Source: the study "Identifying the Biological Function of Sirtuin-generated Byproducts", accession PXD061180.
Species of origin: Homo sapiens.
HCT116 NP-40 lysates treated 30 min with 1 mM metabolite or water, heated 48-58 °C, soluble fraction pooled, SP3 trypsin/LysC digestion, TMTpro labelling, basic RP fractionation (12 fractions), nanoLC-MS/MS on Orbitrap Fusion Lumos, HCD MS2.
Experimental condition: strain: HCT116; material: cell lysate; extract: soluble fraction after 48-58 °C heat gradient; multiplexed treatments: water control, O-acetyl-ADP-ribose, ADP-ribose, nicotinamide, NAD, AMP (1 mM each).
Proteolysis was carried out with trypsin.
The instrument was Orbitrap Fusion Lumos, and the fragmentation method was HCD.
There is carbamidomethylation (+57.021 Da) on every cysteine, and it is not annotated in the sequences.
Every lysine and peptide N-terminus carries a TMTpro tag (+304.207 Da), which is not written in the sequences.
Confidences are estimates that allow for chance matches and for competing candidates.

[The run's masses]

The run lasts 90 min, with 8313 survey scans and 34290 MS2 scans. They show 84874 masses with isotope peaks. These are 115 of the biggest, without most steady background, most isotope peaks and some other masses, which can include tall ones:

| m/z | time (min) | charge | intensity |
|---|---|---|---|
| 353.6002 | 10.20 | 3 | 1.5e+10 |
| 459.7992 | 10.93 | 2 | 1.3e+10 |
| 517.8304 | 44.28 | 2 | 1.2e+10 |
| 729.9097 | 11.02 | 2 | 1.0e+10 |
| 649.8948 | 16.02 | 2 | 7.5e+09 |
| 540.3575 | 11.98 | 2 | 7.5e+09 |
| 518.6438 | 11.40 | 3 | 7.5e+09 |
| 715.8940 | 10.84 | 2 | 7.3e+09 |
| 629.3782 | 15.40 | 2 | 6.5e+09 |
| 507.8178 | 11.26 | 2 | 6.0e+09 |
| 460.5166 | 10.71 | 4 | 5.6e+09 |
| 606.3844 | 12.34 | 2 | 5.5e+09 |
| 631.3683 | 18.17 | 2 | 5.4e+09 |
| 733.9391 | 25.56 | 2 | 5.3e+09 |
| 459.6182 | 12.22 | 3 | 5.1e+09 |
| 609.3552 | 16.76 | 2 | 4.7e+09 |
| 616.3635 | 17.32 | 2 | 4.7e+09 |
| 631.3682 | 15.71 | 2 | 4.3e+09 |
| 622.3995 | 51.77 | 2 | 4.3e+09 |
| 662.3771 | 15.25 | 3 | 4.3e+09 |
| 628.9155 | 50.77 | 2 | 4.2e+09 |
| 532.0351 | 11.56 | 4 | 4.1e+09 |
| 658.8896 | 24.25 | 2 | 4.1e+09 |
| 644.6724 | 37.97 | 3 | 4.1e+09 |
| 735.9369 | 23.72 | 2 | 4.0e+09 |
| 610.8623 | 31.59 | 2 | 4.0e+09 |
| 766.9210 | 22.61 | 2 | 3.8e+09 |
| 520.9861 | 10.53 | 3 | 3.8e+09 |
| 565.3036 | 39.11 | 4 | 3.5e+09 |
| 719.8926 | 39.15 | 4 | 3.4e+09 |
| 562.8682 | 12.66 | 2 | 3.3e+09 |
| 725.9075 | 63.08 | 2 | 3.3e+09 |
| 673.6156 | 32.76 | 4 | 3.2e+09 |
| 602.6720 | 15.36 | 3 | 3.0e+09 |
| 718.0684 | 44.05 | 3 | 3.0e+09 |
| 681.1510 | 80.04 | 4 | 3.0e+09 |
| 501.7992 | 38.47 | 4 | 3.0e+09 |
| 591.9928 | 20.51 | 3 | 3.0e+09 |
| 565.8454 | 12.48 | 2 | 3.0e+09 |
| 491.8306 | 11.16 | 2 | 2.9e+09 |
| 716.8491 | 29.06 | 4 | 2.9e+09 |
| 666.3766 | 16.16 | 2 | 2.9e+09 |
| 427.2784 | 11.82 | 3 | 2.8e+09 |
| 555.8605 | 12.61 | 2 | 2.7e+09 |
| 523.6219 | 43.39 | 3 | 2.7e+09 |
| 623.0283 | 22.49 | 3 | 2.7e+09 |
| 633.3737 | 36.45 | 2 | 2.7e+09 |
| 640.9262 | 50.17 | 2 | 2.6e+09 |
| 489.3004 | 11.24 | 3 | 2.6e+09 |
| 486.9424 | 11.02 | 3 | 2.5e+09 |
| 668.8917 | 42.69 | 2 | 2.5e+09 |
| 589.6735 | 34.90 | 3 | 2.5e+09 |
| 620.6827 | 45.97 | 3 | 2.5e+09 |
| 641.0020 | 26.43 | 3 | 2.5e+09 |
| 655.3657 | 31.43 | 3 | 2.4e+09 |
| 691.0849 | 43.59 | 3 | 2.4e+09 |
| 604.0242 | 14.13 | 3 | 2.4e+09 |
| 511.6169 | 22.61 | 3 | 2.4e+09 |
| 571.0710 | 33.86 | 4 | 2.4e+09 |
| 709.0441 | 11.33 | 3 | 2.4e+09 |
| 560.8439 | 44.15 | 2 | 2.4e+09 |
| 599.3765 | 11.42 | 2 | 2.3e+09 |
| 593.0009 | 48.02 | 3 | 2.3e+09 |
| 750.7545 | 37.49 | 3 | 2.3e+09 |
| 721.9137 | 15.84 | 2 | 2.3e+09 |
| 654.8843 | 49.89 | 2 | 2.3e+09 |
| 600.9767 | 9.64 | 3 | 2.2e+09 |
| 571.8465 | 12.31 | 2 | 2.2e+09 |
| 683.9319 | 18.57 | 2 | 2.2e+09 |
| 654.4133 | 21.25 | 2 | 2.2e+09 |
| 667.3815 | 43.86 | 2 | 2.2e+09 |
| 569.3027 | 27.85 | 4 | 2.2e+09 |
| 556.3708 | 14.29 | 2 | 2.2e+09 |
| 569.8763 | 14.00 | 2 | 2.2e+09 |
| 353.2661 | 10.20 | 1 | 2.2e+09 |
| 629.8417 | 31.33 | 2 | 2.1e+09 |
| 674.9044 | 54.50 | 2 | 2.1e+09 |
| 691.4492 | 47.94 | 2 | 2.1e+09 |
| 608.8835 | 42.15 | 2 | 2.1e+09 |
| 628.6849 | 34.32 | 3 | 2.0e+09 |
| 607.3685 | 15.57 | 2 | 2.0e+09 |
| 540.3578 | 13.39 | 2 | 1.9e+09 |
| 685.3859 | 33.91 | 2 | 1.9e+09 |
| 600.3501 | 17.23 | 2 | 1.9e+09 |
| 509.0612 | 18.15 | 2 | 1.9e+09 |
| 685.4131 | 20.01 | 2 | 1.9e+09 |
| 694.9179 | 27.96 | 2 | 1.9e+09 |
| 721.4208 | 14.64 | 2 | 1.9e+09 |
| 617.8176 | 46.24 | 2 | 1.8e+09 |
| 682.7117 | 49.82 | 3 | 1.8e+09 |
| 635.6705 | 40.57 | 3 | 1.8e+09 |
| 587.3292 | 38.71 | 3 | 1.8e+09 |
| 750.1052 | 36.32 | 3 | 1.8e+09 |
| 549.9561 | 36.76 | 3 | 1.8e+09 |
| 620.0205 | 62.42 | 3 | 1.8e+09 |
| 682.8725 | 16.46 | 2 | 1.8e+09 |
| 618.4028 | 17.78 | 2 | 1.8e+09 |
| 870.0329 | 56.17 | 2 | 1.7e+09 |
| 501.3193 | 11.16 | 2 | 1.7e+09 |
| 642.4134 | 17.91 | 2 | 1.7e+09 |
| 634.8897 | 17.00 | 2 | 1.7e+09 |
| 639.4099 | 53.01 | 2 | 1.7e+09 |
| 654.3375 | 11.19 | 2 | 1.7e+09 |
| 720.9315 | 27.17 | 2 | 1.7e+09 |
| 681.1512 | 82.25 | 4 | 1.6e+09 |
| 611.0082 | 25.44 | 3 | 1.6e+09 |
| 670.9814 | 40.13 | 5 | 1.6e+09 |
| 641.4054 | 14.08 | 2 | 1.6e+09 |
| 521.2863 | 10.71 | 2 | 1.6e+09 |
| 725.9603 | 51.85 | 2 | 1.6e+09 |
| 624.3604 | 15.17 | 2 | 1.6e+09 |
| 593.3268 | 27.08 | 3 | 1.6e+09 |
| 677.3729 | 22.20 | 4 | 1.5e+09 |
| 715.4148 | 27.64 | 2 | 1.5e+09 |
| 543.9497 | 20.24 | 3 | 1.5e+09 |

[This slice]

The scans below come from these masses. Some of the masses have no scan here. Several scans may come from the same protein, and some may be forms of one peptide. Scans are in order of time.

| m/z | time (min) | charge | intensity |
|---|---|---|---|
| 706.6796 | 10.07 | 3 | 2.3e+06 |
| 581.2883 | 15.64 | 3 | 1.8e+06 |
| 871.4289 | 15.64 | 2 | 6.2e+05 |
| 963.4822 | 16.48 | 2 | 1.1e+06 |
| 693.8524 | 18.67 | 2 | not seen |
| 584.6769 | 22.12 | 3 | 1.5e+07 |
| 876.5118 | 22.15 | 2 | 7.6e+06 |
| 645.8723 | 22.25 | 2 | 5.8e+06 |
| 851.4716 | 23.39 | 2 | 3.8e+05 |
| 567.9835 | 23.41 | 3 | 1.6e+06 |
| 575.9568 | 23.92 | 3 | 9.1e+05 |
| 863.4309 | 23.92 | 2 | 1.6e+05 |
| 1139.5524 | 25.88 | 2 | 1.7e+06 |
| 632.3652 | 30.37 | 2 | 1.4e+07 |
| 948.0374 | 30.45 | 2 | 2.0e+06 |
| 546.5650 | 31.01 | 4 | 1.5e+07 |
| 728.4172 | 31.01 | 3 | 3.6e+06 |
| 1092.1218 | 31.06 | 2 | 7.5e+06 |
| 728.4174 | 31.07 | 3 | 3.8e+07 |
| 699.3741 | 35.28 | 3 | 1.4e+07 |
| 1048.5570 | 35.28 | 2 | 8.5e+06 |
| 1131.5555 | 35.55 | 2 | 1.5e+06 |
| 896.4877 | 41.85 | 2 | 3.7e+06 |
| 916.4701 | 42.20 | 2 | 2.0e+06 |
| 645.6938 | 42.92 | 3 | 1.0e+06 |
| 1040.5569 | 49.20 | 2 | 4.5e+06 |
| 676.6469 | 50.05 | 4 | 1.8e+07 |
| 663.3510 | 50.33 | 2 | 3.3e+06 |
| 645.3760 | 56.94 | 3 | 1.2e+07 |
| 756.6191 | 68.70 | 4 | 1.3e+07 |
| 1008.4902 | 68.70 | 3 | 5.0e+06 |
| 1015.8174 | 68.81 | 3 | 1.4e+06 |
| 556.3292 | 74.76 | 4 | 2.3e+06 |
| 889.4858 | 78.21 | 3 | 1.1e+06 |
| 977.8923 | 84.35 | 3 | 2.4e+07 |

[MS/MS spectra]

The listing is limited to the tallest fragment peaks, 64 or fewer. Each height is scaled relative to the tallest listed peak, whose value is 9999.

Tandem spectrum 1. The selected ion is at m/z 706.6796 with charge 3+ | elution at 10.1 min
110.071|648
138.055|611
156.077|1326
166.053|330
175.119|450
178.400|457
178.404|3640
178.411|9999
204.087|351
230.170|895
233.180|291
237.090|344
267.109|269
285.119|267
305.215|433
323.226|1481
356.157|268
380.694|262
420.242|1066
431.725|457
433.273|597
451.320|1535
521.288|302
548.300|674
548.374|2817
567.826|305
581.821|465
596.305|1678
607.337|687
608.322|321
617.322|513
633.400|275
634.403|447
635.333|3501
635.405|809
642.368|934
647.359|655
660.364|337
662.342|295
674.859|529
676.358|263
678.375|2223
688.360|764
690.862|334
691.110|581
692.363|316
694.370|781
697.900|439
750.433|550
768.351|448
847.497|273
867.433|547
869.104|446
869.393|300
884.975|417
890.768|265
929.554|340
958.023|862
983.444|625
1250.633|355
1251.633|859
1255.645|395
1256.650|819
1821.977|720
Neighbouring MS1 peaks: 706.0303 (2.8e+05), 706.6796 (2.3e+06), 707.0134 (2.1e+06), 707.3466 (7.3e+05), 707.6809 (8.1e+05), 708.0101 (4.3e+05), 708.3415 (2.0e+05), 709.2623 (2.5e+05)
Putative peptide: TDSCTNCQGNQPK (probable, 90%)
Fragment matches: 305.215 tag ion | 451.320 y1 | 521.288 b2 | 548.374 y2 | 608.322 b3 | 768.351 b4 | 847.497 y5 | 869.393 b5 | 983.444 b6

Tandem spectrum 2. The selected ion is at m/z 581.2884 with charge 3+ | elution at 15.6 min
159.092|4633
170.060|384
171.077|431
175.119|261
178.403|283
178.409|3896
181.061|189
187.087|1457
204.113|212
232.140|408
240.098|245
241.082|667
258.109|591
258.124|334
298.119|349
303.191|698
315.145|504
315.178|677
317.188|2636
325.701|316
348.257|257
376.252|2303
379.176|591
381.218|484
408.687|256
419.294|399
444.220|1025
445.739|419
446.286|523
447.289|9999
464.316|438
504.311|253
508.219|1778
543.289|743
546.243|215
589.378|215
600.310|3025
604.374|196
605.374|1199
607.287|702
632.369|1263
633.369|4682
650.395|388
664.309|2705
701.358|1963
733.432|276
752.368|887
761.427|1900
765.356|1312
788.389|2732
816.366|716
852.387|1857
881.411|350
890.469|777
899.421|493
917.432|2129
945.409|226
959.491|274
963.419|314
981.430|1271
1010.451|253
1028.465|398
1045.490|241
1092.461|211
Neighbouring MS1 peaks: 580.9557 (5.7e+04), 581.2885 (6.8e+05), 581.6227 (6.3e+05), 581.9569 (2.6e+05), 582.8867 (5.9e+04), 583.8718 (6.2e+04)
Putative peptide: AAWQESTGVEM[Oxidation]GR (secure, 99%)
Fragment matches: 159.092 Imm-W | 175.119 y1 | 232.140 y2 | 240.098 int QE-H2O | 258.109 int QE | 258.124 int AW | 315.145 int WQ | 315.178 y3-CH4SO | 348.257 a1 | 376.252 b1 | 379.176 y3 | 419.294 a2 | 444.220 y4-CH4SO | 447.289 b2 | 508.219 y4 | 543.289 y5-CH4SO | 546.243 y10-H2O 2+ | 600.310 y6-CH4SO | 605.374 a3 | 607.287 y5 | 633.369 b3 | 664.309 y6 | 701.358 y7-CH4SO | 733.432 a4 | 761.427 b4 | 765.356 y7 | 788.389 y8-CH4SO | 852.387 y8 | 890.469 b5 | 917.432 y9-CH4SO | 959.491 b6-H2O | 963.419 y9-H2O | 981.430 y9 | 1045.490 y10-CH4SO | 1092.461 y10-NH3

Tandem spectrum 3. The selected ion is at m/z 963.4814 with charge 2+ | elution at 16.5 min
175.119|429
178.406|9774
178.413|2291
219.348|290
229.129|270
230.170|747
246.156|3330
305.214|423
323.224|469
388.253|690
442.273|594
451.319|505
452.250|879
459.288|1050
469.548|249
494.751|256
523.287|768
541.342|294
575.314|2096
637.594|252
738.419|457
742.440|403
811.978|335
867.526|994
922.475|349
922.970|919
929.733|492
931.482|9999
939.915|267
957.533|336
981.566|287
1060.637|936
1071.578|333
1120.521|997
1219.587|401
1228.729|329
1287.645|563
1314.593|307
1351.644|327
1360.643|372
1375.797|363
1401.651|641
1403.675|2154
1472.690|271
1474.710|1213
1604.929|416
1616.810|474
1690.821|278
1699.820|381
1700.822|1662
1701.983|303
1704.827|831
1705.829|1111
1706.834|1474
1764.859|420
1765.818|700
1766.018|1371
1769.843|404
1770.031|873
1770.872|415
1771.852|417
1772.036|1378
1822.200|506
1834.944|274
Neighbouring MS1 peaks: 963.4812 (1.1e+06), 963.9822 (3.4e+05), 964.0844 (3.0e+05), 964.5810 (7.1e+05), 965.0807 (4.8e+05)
Putative peptide: M[Oxidation]APSVTNNTDLTDAR (secure, 99%)
Fragment matches: 175.119 y1 | 229.129 y2-NH3 | 246.156 y2 | 305.214 tag ion | 452.250 b1 | 459.288 b2-CH4SO | 523.287 b2 | 575.314 y5 | 742.440 b5-CH4SO | 931.482 precursor-CH4SO 2+ | 957.533 b7-CH4SO | 1071.578 b8-CH4SO | 1120.521 y10 | 1219.587 y11 | 1287.645 b10-CH4SO | 1351.644 b10 | 1403.675 y13 | 1474.710 y14 | 1616.810 b13-CH4SO

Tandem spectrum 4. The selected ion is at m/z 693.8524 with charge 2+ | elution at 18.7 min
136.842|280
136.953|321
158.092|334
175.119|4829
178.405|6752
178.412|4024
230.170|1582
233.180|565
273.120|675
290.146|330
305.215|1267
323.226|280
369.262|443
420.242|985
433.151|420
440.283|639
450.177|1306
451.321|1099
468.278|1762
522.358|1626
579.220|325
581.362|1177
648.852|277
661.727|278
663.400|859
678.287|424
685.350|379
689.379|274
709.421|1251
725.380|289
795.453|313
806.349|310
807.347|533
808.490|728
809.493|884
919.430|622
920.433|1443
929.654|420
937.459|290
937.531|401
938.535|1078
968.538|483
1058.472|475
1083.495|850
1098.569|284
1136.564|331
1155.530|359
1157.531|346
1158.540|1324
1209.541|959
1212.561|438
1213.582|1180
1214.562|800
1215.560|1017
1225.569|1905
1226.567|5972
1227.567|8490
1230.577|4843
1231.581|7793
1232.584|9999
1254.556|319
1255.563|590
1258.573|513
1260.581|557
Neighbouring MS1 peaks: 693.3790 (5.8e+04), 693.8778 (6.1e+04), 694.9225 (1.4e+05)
Putative peptide: YLQVECDR (secure, 99%)
Fragment matches: 158.092 y1-NH3 | 175.119 y1 | 273.120 y2-NH3 | 290.146 y2 | 305.215 tag ion | 433.151 y3-NH3 | 440.283 a1 | 450.177 y3 | 468.278 b1 | 579.220 y4 | 581.362 b2 | 678.287 y5 | 709.421 b3 | 806.349 y6 | 808.490 b4 | 919.430 y7 | 937.531 b5

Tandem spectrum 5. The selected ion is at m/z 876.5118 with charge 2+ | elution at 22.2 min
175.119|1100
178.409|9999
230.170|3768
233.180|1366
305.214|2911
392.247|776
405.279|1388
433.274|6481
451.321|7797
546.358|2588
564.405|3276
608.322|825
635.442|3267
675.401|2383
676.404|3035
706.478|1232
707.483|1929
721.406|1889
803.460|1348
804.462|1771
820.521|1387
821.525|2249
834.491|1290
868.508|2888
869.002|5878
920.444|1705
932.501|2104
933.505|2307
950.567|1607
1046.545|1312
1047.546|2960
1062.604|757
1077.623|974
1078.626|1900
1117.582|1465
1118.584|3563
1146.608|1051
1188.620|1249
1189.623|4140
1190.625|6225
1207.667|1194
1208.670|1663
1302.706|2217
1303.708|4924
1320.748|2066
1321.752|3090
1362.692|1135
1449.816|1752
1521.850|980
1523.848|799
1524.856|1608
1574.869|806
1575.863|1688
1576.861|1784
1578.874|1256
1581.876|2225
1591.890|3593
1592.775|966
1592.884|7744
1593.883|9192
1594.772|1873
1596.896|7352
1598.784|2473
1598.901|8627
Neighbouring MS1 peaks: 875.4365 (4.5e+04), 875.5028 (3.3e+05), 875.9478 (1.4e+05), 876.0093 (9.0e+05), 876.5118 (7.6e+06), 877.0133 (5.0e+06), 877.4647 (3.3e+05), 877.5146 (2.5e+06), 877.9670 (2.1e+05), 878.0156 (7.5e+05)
Putative peptide: QLEQENAALK (secure, 99%)
Fragment matches: 305.214 tag ion | 405.279 a1 | 433.274 b1 | 451.321 y1 | 546.358 b2 | 564.405 y2 | 635.442 y3 | 675.401 b3 | 706.478 y4 | 803.460 b4 | 820.521 y5 | 932.501 b5 | 933.505 b5 iso1 | 1046.545 b6 | 1077.623 y7 | 1117.582 b7 | 1188.620 b8

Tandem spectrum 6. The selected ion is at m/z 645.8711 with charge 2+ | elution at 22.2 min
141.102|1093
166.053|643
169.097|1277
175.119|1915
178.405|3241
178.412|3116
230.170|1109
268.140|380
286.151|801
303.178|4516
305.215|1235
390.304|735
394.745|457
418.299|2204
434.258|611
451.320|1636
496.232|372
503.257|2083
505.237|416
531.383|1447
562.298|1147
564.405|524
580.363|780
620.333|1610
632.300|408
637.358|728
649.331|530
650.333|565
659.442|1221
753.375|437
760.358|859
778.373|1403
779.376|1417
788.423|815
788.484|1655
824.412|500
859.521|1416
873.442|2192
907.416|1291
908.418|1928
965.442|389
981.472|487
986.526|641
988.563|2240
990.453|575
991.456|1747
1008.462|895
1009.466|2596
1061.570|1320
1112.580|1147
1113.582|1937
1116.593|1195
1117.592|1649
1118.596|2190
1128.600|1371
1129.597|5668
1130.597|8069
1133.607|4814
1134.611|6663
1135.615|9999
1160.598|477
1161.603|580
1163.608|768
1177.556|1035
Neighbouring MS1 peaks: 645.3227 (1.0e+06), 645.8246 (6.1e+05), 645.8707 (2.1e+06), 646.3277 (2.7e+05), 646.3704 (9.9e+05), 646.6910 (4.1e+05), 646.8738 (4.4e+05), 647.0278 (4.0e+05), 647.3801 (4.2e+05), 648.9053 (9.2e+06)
Putative peptide: LLQEAEQR (secure, 99%)
Fragment matches: 175.119 y1 | 286.151 y2-NH3 | 303.178 y2 | 305.215 tag ion | 390.304 a1 | 418.299 b1 | 503.257 y4 | 531.383 b2 | 632.300 y5 | 637.358 precursor-NH3 2+ | 659.442 b3 | 760.358 y6 | 788.484 b4 | 859.521 b5 | 873.442 y7 | 988.563 b6

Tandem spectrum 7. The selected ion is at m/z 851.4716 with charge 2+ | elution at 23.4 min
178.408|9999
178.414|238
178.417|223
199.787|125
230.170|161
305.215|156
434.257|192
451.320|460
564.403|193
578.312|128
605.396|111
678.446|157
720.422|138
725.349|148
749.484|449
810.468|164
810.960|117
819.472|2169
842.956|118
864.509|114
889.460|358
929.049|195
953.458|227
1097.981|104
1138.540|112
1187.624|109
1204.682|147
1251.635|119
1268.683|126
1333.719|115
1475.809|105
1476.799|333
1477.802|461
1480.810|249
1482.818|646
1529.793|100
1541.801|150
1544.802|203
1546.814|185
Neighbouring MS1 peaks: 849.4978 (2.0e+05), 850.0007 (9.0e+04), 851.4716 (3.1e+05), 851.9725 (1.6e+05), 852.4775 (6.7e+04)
Putative peptide: EGSM[Oxidation]IDANLK (probable, 90%)
Fragment matches: 305.215 tag ion | 434.257 b1 | 451.320 y1 | 564.403 y2 | 578.312 b3 | 678.446 y3 | 725.349 b4 | 749.484 y4 | 819.472 precursor-CH4SO 2+ | 842.956 precursor-NH3 2+ | 864.509 y5 | 889.460 b6-CH4SO | 953.458 b6 | 1138.540 b8 | 1187.624 b9-CH4SO | 1204.682 y9-CH4SO | 1268.683 y9

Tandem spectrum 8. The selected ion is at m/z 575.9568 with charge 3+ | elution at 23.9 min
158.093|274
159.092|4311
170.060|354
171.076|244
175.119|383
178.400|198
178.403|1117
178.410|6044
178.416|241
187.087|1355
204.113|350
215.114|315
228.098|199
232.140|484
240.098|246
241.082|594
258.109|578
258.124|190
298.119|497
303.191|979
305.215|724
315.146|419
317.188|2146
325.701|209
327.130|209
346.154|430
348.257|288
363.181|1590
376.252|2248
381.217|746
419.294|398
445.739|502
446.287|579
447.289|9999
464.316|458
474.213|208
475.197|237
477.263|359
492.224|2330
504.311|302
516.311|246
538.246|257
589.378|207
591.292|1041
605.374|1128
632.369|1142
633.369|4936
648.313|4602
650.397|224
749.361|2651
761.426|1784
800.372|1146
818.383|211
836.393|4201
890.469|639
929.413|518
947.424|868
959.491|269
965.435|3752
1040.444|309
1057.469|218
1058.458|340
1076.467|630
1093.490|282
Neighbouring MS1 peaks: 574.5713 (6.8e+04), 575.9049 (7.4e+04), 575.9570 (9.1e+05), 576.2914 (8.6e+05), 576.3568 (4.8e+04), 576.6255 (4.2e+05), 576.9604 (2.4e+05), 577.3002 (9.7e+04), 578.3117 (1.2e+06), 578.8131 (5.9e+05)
Against scan 2, the neutral mass is about 15.99 Da lighter. Shared peaks include that scan's b1, b2, b3, b4, b5, y1 and y2. Shifted by that mass: scan 2's y3 to 363.181, y4 to 492.224, y5 to 591.292, y6 to 648.313, y7 to 749.361.
Putative peptide: AAWQESTGVEMGR (secure, 99%)
Fragment matches: 158.093 y1-NH3 | 159.092 Imm-W | 175.119 y1 | 215.114 y2-NH3 | 232.140 y2 | 240.098 int QE-H2O | 258.109 int QE | 258.124 int AW | 305.215 tag ion | 315.146 int WQ | 346.154 y3-NH3 | 348.257 a1 | 363.181 y3 | 376.252 b1 | 419.294 a2 | 447.289 b2 | 474.213 y4-H2O | 475.197 y4-NH3 | 492.224 y4 | 538.246 y10-H2O 2+ | 591.292 y5 | 605.374 a3 | 633.369 b3 | 648.313 y6 | 749.361 y7 | 761.426 b4 | 818.383 y8-H2O | 836.393 y8 | 890.469 b5 | 947.424 y9-H2O | 959.491 b6-H2O | 965.435 y9 | 1076.467 y10-NH3 | 1093.490 y10

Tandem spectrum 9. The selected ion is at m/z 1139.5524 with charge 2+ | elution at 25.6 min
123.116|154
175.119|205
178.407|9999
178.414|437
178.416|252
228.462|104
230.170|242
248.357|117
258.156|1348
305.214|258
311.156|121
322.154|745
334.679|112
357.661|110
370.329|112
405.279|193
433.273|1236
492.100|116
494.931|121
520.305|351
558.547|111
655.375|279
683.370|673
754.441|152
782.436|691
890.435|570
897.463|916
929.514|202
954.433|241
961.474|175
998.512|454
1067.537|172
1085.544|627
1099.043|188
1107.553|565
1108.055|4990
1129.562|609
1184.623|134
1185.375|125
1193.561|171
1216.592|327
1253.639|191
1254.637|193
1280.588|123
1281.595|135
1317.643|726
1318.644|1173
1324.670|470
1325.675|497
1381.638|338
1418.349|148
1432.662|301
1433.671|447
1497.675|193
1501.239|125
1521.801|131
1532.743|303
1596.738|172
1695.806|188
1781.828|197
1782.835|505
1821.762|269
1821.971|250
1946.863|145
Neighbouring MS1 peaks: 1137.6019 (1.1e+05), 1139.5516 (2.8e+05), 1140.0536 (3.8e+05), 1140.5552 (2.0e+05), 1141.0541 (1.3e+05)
Putative peptide: QSYVDTSPAAPVSYADM[Oxidation]R (secure, 99%)
Fragment matches: 175.119 y1 | 258.156 y2-CH4SO | 305.214 tag ion | 322.154 y2 | 405.279 a1 | 433.273 b1 | 520.305 b2 | 655.375 a3 | 683.370 b3 | 754.441 a4 | 782.436 b4 | 890.435 y8-CH4SO | 897.463 b5 | 954.433 y8 | 961.474 y9-CH4SO | 998.512 b6 | 1067.537 b7-H2O | 1085.544 b7 | 1107.553 precursor-CH4SO 2+ | 1129.562 y11-CH4SO | 1193.561 y11 | 1216.592 y12-CH4SO | 1253.639 b9 | 1254.637 b9 iso1 | 1280.588 y12 | 1281.595 y12 iso1 | 1317.643 y13-CH4SO | 1318.644 y13-CH4SO iso1 | 1324.670 b10 | 1325.675 b10 iso1 | 1381.638 y13 | 1432.662 y14-CH4SO | 1433.671 y14-CH4SO iso1 | 1781.828 y17-CH4SO

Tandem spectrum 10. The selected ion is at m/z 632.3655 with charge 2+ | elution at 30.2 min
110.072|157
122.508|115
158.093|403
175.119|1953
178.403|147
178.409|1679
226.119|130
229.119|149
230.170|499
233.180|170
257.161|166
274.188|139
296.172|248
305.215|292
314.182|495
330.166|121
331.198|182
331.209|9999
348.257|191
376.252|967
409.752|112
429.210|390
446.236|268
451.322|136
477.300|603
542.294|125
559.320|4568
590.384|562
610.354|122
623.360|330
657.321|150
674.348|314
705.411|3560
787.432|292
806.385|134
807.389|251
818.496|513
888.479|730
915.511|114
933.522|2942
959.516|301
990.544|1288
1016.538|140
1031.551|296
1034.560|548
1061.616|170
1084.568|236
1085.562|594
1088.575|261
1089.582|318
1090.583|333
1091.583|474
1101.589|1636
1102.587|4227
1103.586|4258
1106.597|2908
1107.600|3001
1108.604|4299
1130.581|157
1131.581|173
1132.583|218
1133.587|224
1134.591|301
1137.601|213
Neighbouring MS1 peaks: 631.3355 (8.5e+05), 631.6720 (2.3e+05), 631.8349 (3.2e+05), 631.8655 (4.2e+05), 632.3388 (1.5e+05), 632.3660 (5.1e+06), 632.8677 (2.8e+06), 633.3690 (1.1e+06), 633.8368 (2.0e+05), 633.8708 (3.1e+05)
Putative peptide: ATLDIDGVR (secure, 99%)
Fragment matches: 158.093 y1-NH3 | 175.119 y1 | 229.119 int LD | 257.161 y2-NH3 | 274.188 y2 | 305.215 tag ion | 314.182 y3-NH3 | 330.166 int TLD | 331.209 y3 | 348.257 a1 | 376.252 b1 | 429.210 y4-NH3 | 446.236 y4 | 477.300 b2 | 542.294 y5-NH3 | 559.320 y5 | 590.384 b3 | 623.360 precursor-H2O 2+ | 657.321 y6-NH3 | 674.348 y6 | 705.411 b4 | 787.432 y7 | 818.496 b5 | 888.479 y8 | 915.511 b6-H2O | 933.522 b6 | 990.544 b7

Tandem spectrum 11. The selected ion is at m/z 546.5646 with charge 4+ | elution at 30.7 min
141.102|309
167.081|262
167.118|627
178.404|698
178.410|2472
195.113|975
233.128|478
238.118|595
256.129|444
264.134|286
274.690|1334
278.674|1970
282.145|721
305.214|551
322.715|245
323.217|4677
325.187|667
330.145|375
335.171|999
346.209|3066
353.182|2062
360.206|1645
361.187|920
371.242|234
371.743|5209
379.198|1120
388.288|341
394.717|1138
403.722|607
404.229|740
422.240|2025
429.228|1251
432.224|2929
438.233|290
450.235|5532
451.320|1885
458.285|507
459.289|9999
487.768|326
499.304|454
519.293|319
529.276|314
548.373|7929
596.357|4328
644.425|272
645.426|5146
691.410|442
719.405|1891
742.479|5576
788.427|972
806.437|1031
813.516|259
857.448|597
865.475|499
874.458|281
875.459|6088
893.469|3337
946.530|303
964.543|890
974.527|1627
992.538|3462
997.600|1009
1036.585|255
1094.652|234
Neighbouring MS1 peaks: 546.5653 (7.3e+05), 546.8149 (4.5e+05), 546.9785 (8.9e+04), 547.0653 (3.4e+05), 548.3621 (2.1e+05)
Putative peptide: PGPYSSVPPPSAPPPK (secure, 99%)
Fragment matches: 167.118 int PP-CO | 195.113 int PP | 238.118 int PSA-H2O | 256.129 int PSA | 264.134 int PPS-H2O | 274.690 y2 2+ | 282.145 int PPS | 305.214 tag ion | 323.217 y3 2+ | 353.182 int PPSA | 371.743 y4 2+ | 379.198 int PPPS | 450.235 int PPPSA | 451.320 y1 | 459.289 b2 | 499.304 y7 2+ | 548.373 y2 | 596.357 y9 2+ | 645.426 y3 | 691.410 a4 | 719.405 b4 | 742.479 y4 | 788.427 b5-H2O | 806.437 b5 | 813.516 y5 | 865.475 a6 | 875.459 b6-H2O | 893.469 b6 | 964.543 a7 | 974.527 b7-H2O | 992.538 b7 | 997.600 y7 | 1094.652 y8

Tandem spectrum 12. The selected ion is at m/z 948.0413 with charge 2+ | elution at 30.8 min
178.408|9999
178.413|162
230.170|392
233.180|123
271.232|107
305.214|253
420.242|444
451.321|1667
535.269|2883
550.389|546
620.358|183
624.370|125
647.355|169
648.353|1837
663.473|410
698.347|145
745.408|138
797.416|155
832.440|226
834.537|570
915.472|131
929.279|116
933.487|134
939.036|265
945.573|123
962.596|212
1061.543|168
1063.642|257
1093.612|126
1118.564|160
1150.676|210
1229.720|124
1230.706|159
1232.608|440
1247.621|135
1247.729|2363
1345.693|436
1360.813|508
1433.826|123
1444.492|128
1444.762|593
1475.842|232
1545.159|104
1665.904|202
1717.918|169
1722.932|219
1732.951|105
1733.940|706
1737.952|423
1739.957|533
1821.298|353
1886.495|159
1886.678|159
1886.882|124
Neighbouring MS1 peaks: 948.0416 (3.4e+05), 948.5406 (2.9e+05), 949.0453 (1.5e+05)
Putative peptide: DDIPSTQGNLVK (secure, 99%)
Fragment matches: 305.214 tag ion | 420.242 b1 | 451.321 y1 | 535.269 b2 | 550.389 y2 | 620.358 a3 | 624.370 y9 2+ | 648.353 b3 | 663.473 y3 | 745.408 b4 | 832.440 b5 | 834.537 y5 | 915.472 b6-H2O | 933.487 b6 | 939.036 precursor-H2O 2+ | 945.573 y6-NH3 | 962.596 y6 | 1061.543 b7 | 1063.642 y7 | 1118.564 b8 | 1150.676 y8 | 1229.720 y9-H2O | 1230.706 y9-NH3 | 1232.608 b9 | 1247.729 y9 | 1345.693 b10 | 1360.813 y10 | 1444.762 b11 | 1475.842 y11

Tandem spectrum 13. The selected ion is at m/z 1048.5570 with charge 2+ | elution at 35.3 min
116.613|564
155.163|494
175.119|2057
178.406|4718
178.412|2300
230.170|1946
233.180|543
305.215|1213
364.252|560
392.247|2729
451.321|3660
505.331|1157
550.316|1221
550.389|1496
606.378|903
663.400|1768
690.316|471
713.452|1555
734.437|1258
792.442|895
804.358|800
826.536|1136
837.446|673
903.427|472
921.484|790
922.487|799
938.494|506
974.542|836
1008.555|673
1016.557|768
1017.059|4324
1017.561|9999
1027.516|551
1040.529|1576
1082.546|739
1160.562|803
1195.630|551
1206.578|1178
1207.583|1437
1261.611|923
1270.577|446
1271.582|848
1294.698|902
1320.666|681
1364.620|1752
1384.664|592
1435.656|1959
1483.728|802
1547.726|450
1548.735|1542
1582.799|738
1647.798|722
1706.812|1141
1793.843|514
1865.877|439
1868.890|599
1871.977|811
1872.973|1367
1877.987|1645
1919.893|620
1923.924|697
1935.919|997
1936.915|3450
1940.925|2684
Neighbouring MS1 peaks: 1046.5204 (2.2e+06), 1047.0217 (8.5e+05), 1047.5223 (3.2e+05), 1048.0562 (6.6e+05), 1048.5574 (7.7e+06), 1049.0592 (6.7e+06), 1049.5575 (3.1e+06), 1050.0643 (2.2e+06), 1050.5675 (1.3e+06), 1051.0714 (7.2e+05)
Putative peptide: SITGEEM[Oxidation]SDIYVK (secure, 99%)
Fragment matches: 305.215 tag ion | 364.252 a1 | 392.247 b1 | 451.321 y1 | 505.331 b2 | 550.389 y2 | 606.378 b3 | 663.400 b4 | 713.452 y3 | 792.442 b5 | 826.536 y4 | 921.484 b6 | 922.487 b6 iso1 | 1016.557 precursor-CH4SO 2+ | 1206.578 b9-CH4SO | 1207.583 b9-CH4SO iso1 | 1270.577 b9

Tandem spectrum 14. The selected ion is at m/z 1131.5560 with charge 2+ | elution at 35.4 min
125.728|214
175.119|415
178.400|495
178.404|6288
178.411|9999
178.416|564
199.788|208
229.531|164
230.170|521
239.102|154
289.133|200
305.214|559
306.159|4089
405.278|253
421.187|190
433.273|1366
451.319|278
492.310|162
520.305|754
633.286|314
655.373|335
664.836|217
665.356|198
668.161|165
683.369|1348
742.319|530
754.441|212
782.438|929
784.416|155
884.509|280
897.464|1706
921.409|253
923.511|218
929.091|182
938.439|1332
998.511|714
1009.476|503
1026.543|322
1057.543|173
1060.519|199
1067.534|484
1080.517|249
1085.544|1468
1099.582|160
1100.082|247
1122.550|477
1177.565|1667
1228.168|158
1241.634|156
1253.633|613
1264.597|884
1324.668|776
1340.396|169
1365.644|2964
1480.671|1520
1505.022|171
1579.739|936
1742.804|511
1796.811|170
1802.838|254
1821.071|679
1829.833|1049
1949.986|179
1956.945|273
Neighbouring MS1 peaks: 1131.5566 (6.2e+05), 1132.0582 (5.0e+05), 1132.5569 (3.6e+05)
Against scan 9, the neutral mass is about 15.99 Da lighter. Recurring here: that scan's b3, b4, b5, b6, b7, b9, b10 and y1. Shifted by that mass: that scan's y2 to 306.159, y8 to 938.439, y11 to 1177.565, y12 to 1264.597, y13 to 1365.644.
Putative peptide: QSYVDTSPAAPVSYADMR (secure, 99%)
Fragment matches: 175.119 y1 | 289.133 y2-NH3 | 305.214 tag ion | 306.159 y2 | 405.278 a1 | 421.187 y3 | 433.273 b1 | 492.310 a2 | 520.305 b2 | 633.286 int PVSYAD | 655.373 a3 | 665.356 b3-H2O | 683.369 b3 | 742.319 y6 | 754.441 a4 | 782.438 b4 | 897.464 b5 | 921.409 y8-NH3 | 938.439 y8 | 998.511 b6 | 1009.476 y9 | 1057.543 a7 | 1067.534 b7-H2O | 1080.517 y10 | 1085.544 b7 | 1122.550 precursor-H2O 2+ | 1177.565 y11 | 1253.633 b9 | 1264.597 y12 | 1324.668 b10 | 1365.644 y13 | 1480.671 y14 | 1579.739 y15 | 1742.804 y16 | 1829.833 y17 | 1956.945 b16

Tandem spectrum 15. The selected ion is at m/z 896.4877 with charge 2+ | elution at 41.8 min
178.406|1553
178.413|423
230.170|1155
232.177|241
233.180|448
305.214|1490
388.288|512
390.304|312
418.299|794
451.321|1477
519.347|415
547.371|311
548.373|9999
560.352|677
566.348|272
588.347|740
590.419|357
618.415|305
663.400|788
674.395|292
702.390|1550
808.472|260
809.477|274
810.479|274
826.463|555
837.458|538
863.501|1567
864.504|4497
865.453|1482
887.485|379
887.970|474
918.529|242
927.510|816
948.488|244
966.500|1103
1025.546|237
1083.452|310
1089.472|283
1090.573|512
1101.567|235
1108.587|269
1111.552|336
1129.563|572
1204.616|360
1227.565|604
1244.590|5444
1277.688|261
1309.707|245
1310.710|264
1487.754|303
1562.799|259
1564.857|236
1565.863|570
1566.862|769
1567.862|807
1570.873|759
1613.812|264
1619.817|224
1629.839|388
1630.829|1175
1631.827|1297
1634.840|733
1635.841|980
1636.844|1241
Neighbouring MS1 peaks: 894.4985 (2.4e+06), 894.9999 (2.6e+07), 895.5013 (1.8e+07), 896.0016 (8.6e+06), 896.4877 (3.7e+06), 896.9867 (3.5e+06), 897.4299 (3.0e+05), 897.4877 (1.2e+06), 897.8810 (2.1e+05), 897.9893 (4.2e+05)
Putative peptide: PWNYTYDPK (probable, 90%)
Fragment matches: 305.214 tag ion | 451.321 y1 | 548.373 y2 | 560.352 a2 | 588.347 b2 | 663.400 y3 | 674.395 a3 | 702.390 b3 | 826.463 y4 | 837.458 a4 | 865.453 b4 | 887.485 precursor-H2O 2+ | 887.970 precursor-NH3 2+ | 927.510 y5 | 948.488 b5-H2O | 966.500 b5 | 1090.573 y6 | 1101.567 a6 | 1111.552 b6-H2O | 1129.563 b6 | 1204.616 y7 | 1227.565 b7-NH3 | 1244.590 b7

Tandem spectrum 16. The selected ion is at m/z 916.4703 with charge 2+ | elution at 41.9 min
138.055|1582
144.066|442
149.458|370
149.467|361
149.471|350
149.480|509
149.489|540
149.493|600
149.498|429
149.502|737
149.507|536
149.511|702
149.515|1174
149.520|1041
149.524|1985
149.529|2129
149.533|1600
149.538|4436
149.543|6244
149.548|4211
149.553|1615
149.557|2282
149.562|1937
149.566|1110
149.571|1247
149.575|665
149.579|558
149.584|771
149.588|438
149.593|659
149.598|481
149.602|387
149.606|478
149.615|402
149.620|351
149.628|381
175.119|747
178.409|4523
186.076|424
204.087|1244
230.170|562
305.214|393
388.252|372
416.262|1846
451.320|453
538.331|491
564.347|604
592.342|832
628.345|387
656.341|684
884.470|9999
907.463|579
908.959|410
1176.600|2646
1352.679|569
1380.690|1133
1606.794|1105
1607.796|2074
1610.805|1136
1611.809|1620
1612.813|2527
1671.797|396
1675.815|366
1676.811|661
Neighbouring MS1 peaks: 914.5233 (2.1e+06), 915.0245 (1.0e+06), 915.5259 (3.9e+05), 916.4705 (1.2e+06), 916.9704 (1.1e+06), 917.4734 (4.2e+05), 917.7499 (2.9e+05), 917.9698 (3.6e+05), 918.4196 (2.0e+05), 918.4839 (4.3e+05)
Putative peptide: M[Oxidation]GFPATTFQDIQR (probable, 90%)
Fragment matches: 175.119 y1 | 305.214 tag ion | 416.262 y3 | 592.342 b3-CH4SO | 628.345 a3 | 656.341 b3 | 884.470 precursor-CH4SO 2+ | 907.463 y7 | 1176.600 y10 | 1352.679 b10-CH4SO | 1380.690 y12

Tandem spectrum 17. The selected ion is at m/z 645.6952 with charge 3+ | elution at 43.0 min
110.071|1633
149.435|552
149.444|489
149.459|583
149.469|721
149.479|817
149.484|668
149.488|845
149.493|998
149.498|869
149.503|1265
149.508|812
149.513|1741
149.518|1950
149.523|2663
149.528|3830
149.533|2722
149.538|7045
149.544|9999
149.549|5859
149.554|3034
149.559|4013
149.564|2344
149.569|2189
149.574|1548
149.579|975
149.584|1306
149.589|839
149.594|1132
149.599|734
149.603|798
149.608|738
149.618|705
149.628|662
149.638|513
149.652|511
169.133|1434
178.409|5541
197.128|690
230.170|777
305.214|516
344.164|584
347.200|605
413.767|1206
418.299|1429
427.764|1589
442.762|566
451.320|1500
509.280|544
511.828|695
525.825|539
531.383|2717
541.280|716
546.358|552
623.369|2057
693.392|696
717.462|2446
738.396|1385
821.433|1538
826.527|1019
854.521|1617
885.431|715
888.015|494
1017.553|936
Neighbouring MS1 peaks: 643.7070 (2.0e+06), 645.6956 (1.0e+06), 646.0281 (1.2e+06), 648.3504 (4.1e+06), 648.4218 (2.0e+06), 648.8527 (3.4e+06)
Putative peptide: LLWHPVM[Oxidation]N[Deamidated]GDK (secure, 99%)
Fragment matches: 110.071 Imm-H | 305.214 tag ion | 418.299 b1 | 427.764 b4 2+ | 451.320 y1 | 509.280 y7-CH4SO 2+ | 525.825 b6 2+ | 531.383 b2 | 541.280 y7 2+ | 623.369 y3 | 717.462 b3 | 738.396 y4 | 821.433 y5-CH4SO | 826.527 a4 | 854.521 b4 | 885.431 y5 | 1017.553 y7-CH4SO

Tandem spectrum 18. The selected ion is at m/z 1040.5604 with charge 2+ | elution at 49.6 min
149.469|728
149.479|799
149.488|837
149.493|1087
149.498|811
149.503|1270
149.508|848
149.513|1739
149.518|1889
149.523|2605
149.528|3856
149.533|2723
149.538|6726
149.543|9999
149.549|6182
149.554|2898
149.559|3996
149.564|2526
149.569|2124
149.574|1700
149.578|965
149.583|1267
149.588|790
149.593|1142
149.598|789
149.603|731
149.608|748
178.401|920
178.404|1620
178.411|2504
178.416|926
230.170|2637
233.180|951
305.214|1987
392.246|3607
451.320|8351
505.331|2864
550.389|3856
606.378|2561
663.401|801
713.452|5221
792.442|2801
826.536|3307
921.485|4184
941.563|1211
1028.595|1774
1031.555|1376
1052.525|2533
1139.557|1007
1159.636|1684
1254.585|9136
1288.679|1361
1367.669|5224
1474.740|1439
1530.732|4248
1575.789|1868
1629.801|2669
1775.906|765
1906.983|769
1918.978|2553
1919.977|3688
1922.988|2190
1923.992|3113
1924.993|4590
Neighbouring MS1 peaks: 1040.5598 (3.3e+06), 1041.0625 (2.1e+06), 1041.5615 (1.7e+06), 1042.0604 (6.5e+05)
Compared with scan 13, the neutral mass is about 15.99 Da lighter. Shared peaks include that scan's b3, b4, b5, b6, y1, y2, y3 and y4. Moved by the same mass: scan 13's b9 to 1254.585.
Putative peptide: SITGEEMSDIYVK (secure, 99%)
Fragment matches: 305.214 tag ion | 392.246 b1 | 451.320 y1 | 505.331 b2 | 550.389 y2 | 606.378 b3 | 663.401 b4 | 713.452 y3 | 792.442 b5 | 826.536 y4 | 921.485 b6 | 941.563 y5 | 1028.595 y6 | 1031.555 precursor-H2O 2+ | 1052.525 b7 | 1139.557 b8 | 1159.636 y7 | 1254.585 b9 | 1288.679 y8 | 1367.669 b10 | 1474.740 y10 | 1530.732 b11 | 1575.789 y11 | 1629.801 b12

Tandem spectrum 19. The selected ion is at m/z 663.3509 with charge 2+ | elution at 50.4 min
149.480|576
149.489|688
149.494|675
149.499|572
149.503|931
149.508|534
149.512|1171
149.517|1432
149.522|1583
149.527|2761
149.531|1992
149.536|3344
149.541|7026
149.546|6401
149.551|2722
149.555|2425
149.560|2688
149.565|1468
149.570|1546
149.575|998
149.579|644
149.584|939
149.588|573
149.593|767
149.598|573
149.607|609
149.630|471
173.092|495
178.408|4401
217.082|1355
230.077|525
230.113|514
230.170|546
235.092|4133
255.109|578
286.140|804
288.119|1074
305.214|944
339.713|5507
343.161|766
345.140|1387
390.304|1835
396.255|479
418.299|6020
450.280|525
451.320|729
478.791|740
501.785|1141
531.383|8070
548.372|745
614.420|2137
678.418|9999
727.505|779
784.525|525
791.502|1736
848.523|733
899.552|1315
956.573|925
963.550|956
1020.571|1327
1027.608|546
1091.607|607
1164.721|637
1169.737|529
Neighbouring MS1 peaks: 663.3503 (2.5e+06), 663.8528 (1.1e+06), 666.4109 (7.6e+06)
Putative peptide: IIM[Oxidation]IGDGATD (secure, 99%)
Fragment matches: 217.082 y2-H2O | 230.077 int GDG | 230.113 int GAT | 235.092 y2 | 286.140 int IGD | 288.119 y3-H2O | 305.214 tag ion | 343.161 int IGDG | 345.140 y4-H2O | 390.304 a1 | 418.299 b1 | 531.383 b2 | 614.420 b3-CH4SO | 678.418 b3 | 727.505 b4-CH4SO | 784.525 b5-CH4SO | 791.502 b4 | 848.523 b5 | 899.552 b6-CH4SO | 956.573 b7-CH4SO | 963.550 b6 | 1020.571 b7 | 1027.608 b8-CH4SO | 1091.607 b8

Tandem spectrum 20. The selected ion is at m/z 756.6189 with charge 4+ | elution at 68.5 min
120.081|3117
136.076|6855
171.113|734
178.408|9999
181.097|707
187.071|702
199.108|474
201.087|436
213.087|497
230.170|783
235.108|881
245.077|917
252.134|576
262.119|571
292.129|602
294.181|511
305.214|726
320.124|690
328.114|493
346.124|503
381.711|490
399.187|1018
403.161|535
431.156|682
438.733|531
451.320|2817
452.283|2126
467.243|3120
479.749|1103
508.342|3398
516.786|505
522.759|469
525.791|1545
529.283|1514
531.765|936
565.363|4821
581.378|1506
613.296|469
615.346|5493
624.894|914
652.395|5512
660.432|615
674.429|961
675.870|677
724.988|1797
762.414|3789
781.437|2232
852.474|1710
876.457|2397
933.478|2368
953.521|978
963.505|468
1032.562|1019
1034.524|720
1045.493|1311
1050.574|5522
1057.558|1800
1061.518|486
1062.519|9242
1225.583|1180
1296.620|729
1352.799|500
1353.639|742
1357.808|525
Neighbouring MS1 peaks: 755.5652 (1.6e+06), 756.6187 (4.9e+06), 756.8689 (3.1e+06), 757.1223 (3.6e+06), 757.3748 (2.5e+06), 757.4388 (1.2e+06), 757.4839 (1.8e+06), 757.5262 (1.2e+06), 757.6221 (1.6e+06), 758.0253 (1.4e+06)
Putative peptide: FYFNGEYAGFDETQPTAESGGK (secure, 99%)
Fragment matches: 120.081 Imm-F | 136.076 Imm-Y | 171.113 int PT-CO | 181.097 int PT-H2O | 187.071 int GE | 199.108 int PT | 201.087 int AE | 235.108 int YA | 245.077 int DE | 262.119 int FN | 292.129 int YAG | 305.214 tag ion | 320.124 int GFD | 328.114 int DET-H2O | 346.124 int DET | 399.187 int PTAE | 451.320 y1 | 452.283 b1 | 508.342 y2 | 516.786 y8-H2O 2+ | 525.791 y8 2+ | 565.363 y3 | 615.346 b2 | 652.395 y4 | 762.414 b3 | 781.437 y5 | 852.474 y6 | 876.457 b4 | 933.478 b5 | 953.521 y7 | 1032.562 y8-H2O | 1034.524 a6 | 1045.493 b6-NH3 | 1050.574 y8 | 1062.519 b6 | 1225.583 b7 | 1296.620 b8 | 1353.639 b9

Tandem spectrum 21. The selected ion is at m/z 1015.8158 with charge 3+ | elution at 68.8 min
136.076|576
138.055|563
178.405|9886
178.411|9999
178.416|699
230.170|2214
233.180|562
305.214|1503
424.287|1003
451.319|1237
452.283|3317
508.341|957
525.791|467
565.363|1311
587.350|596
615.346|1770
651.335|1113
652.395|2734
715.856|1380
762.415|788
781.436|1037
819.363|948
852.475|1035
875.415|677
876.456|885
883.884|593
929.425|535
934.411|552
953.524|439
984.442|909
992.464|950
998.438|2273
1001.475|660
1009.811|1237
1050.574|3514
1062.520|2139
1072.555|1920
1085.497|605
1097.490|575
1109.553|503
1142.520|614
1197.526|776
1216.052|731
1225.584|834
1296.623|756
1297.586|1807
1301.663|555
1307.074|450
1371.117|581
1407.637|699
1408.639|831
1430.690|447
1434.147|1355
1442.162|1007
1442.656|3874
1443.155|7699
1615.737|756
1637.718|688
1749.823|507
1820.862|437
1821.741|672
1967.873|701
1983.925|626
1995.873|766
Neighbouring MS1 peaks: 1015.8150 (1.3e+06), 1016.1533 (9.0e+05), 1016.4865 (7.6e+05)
Putative peptide: unassigned

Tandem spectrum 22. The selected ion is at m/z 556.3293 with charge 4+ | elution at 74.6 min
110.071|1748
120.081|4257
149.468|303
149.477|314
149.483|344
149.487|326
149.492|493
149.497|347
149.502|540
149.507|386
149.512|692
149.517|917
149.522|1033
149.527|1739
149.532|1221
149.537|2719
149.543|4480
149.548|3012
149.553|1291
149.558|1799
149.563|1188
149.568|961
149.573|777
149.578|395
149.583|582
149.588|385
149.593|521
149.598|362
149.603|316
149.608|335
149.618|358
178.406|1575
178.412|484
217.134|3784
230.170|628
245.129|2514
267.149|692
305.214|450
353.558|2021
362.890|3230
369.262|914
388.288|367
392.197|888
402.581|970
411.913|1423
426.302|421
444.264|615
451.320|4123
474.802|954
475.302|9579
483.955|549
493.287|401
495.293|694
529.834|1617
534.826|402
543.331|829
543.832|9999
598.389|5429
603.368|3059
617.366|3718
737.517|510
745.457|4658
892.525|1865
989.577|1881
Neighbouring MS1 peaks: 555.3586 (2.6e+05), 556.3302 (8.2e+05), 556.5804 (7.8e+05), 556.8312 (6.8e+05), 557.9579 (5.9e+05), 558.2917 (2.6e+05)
Putative peptide: KPDHFPFFFK (secure, 99%)
Fragment matches: 110.071 Imm-H | 120.081 Imm-F | 217.134 int FP-CO | 245.129 int FP | 305.214 tag ion | 362.890 b4 3+ | 369.262 b1 2+ | 392.197 int FPF | 411.913 b5 3+ | 444.264 b6 3+ | 451.320 y1 | 475.302 b3 2+ | 493.287 b7 3+ | 495.293 y5 2+ | 534.826 b4-H2O 2+ | 543.832 b4 2+ | 598.389 y2 | 617.366 b5 2+ | 737.517 b1 | 745.457 y3 | 892.525 y4 | 989.577 y5

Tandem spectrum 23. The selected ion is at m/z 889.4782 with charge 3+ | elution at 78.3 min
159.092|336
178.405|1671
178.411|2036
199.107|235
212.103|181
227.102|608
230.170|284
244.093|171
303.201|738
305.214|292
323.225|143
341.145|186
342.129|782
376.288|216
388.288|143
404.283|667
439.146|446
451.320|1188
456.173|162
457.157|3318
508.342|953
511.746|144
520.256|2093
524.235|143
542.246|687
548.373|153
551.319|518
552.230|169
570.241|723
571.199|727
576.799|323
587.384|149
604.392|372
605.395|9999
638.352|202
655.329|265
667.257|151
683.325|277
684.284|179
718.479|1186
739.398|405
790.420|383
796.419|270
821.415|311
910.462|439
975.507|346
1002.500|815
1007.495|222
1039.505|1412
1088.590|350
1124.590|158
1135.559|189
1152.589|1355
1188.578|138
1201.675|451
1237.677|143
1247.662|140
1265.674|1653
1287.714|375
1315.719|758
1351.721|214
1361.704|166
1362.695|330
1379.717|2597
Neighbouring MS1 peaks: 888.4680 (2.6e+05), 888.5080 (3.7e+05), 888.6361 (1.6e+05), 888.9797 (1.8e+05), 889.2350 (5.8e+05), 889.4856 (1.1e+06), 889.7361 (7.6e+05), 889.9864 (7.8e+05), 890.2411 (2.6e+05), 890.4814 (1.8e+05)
Putative peptide: VM[Oxidation]STGNELLNPEDDLLPGK (secure, 99%)
Fragment matches: 199.107 int PE-CO | 212.103 int NP | 227.102 int PE | 244.093 int NE | 303.201 y3 2+ | 305.214 tag ion | 341.145 int NPE | 342.129 int PED | 376.288 a1 | 404.283 b1 | 451.320 y1 | 456.173 int NPED | 457.157 int PEDD | 508.342 y2 | 551.319 b2 | 570.241 int PEDDL | 587.384 y3-H2O | 605.395 y3 | 638.352 b3 | 683.325 int PEDDLL | 718.479 y4 | 739.398 b4 | 796.419 b5 | 910.462 b6 | 975.507 b7-CH4SO | 1039.505 b7 | 1088.590 b8-CH4SO | 1124.590 a8 | 1135.559 b8-NH3 | 1152.589 b8 | 1201.675 b9-CH4SO | 1237.677 a9 | 1247.662 b9-H2O | 1265.674 b9 | 1287.714 y9 | 1315.719 b10-CH4SO | 1351.721 a10 | 1361.704 b10-H2O | 1362.695 b10-NH3 | 1379.717 b10

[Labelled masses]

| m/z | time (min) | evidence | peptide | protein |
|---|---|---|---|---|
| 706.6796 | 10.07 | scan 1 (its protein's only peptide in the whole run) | TDSCTNCQGNQPK | NCOA4 (rests on one peptide) |
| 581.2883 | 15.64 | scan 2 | AAWQESTGVEM[Oxidation]GR | IRS1 |
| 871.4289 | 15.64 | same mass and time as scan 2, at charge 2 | AAWQESTGVEM[Oxidation]GR | IRS1 |
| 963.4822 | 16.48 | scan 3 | M[Oxidation]APSVTNNTDLTDAR | GOLGA1 |
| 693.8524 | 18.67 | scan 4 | YLQVECDR | COG4 |
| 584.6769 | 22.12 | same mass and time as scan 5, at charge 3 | QLEQENAALK | GOLGA1 |
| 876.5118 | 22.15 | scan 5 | QLEQENAALK | GOLGA1 |
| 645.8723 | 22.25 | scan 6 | LLQEAEQR | COG4 |
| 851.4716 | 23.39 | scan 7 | EGSM[Oxidation]IDANLK | COG4 |
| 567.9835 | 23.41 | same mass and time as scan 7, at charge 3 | EGSM[Oxidation]IDANLK | COG4 |
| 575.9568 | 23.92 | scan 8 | AAWQESTGVEMGR | IRS1 |
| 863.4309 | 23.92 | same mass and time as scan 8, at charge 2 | AAWQESTGVEMGR | IRS1 |
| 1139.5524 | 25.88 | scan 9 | QSYVDTSPAAPVSYADM[Oxidation]R | IRS1 |
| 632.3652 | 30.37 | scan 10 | ATLDIDGVR | GPHN |
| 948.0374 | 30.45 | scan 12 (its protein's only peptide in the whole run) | DDIPSTQGNLVK | TGFBR3 (rests on one peptide) |
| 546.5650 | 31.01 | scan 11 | PGPYSSVPPPSAPPPK | NOLC1 |
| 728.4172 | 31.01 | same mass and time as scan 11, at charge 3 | PGPYSSVPPPSAPPPK | NOLC1 |
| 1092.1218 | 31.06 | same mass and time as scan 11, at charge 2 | PGPYSSVPPPSAPPPK | NOLC1 |
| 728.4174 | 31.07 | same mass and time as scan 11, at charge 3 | PGPYSSVPPPSAPPPK | NOLC1 |
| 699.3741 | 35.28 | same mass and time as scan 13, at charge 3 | SITGEEM[Oxidation]SDIYVK | MYOF |
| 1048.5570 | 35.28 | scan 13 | SITGEEM[Oxidation]SDIYVK | MYOF |
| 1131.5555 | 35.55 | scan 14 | QSYVDTSPAAPVSYADMR | IRS1 |
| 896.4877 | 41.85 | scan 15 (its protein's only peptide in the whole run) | PWNYTYDPK | GYG1 (rests on one peptide) |
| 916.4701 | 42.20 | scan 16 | M[Oxidation]GFPATTFQDIQR | COG4 |
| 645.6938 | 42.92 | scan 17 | LLWHPVM[Oxidation]N[Deamidated]GDK | MYOF |
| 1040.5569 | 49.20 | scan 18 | SITGEEMSDIYVK | MYOF |
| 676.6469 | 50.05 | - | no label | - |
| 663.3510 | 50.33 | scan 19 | IIM[Oxidation]IGDGATD | PSPH |
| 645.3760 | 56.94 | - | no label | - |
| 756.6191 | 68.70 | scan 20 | FYFNGEYAGFDETQPTAESGGK | PSPH |
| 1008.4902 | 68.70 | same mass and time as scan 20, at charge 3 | FYFNGEYAGFDETQPTAESGGK | PSPH |
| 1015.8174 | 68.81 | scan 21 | no label | - |
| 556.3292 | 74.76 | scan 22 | KPDHFPFFFK | AQR |
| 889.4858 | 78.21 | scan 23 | VM[Oxidation]STGNELLNPEDDLLPGK | GPHN |
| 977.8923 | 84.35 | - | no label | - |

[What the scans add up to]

- Scans 2, 8, 9 and 14: 2 peptides of Insulin receptor substrate 1 (IRS1, P35568). These scans cover residues 952-964 and 999-1016 of its 1242 residues.
- Scans 3 and 5: 2 peptides of Golgin subfamily A member 1 (GOLGA1, Q92805). These scans cover residues 439-448 and 677-691 of its 767 residues.
- Scans 4, 6, 7 and 16: 4 peptides of Conserved oligomeric Golgi complex subunit 4 (COG4, Q9H9E3). These scans cover residues 177-194, 305-312 and 499-511 of its 785 residues.
- Scans 10 and 23: 2 peptides of Gephyrin (GPHN, Q9NQX3). These scans cover residues 503-521 and 610-618 of its 736 residues.
- Scans 13, 17 and 18: 2 peptides of Myoferlin (MYOF, Q9NZM1). These scans cover residues 1248-1258 and 1806-1818 of its 2061 residues.
- Scans 19 and 20: 2 peptides of Phosphoserine phosphatase (PSPH, P78330). These scans cover residues 137-158 and 174-183 of its 225 residues.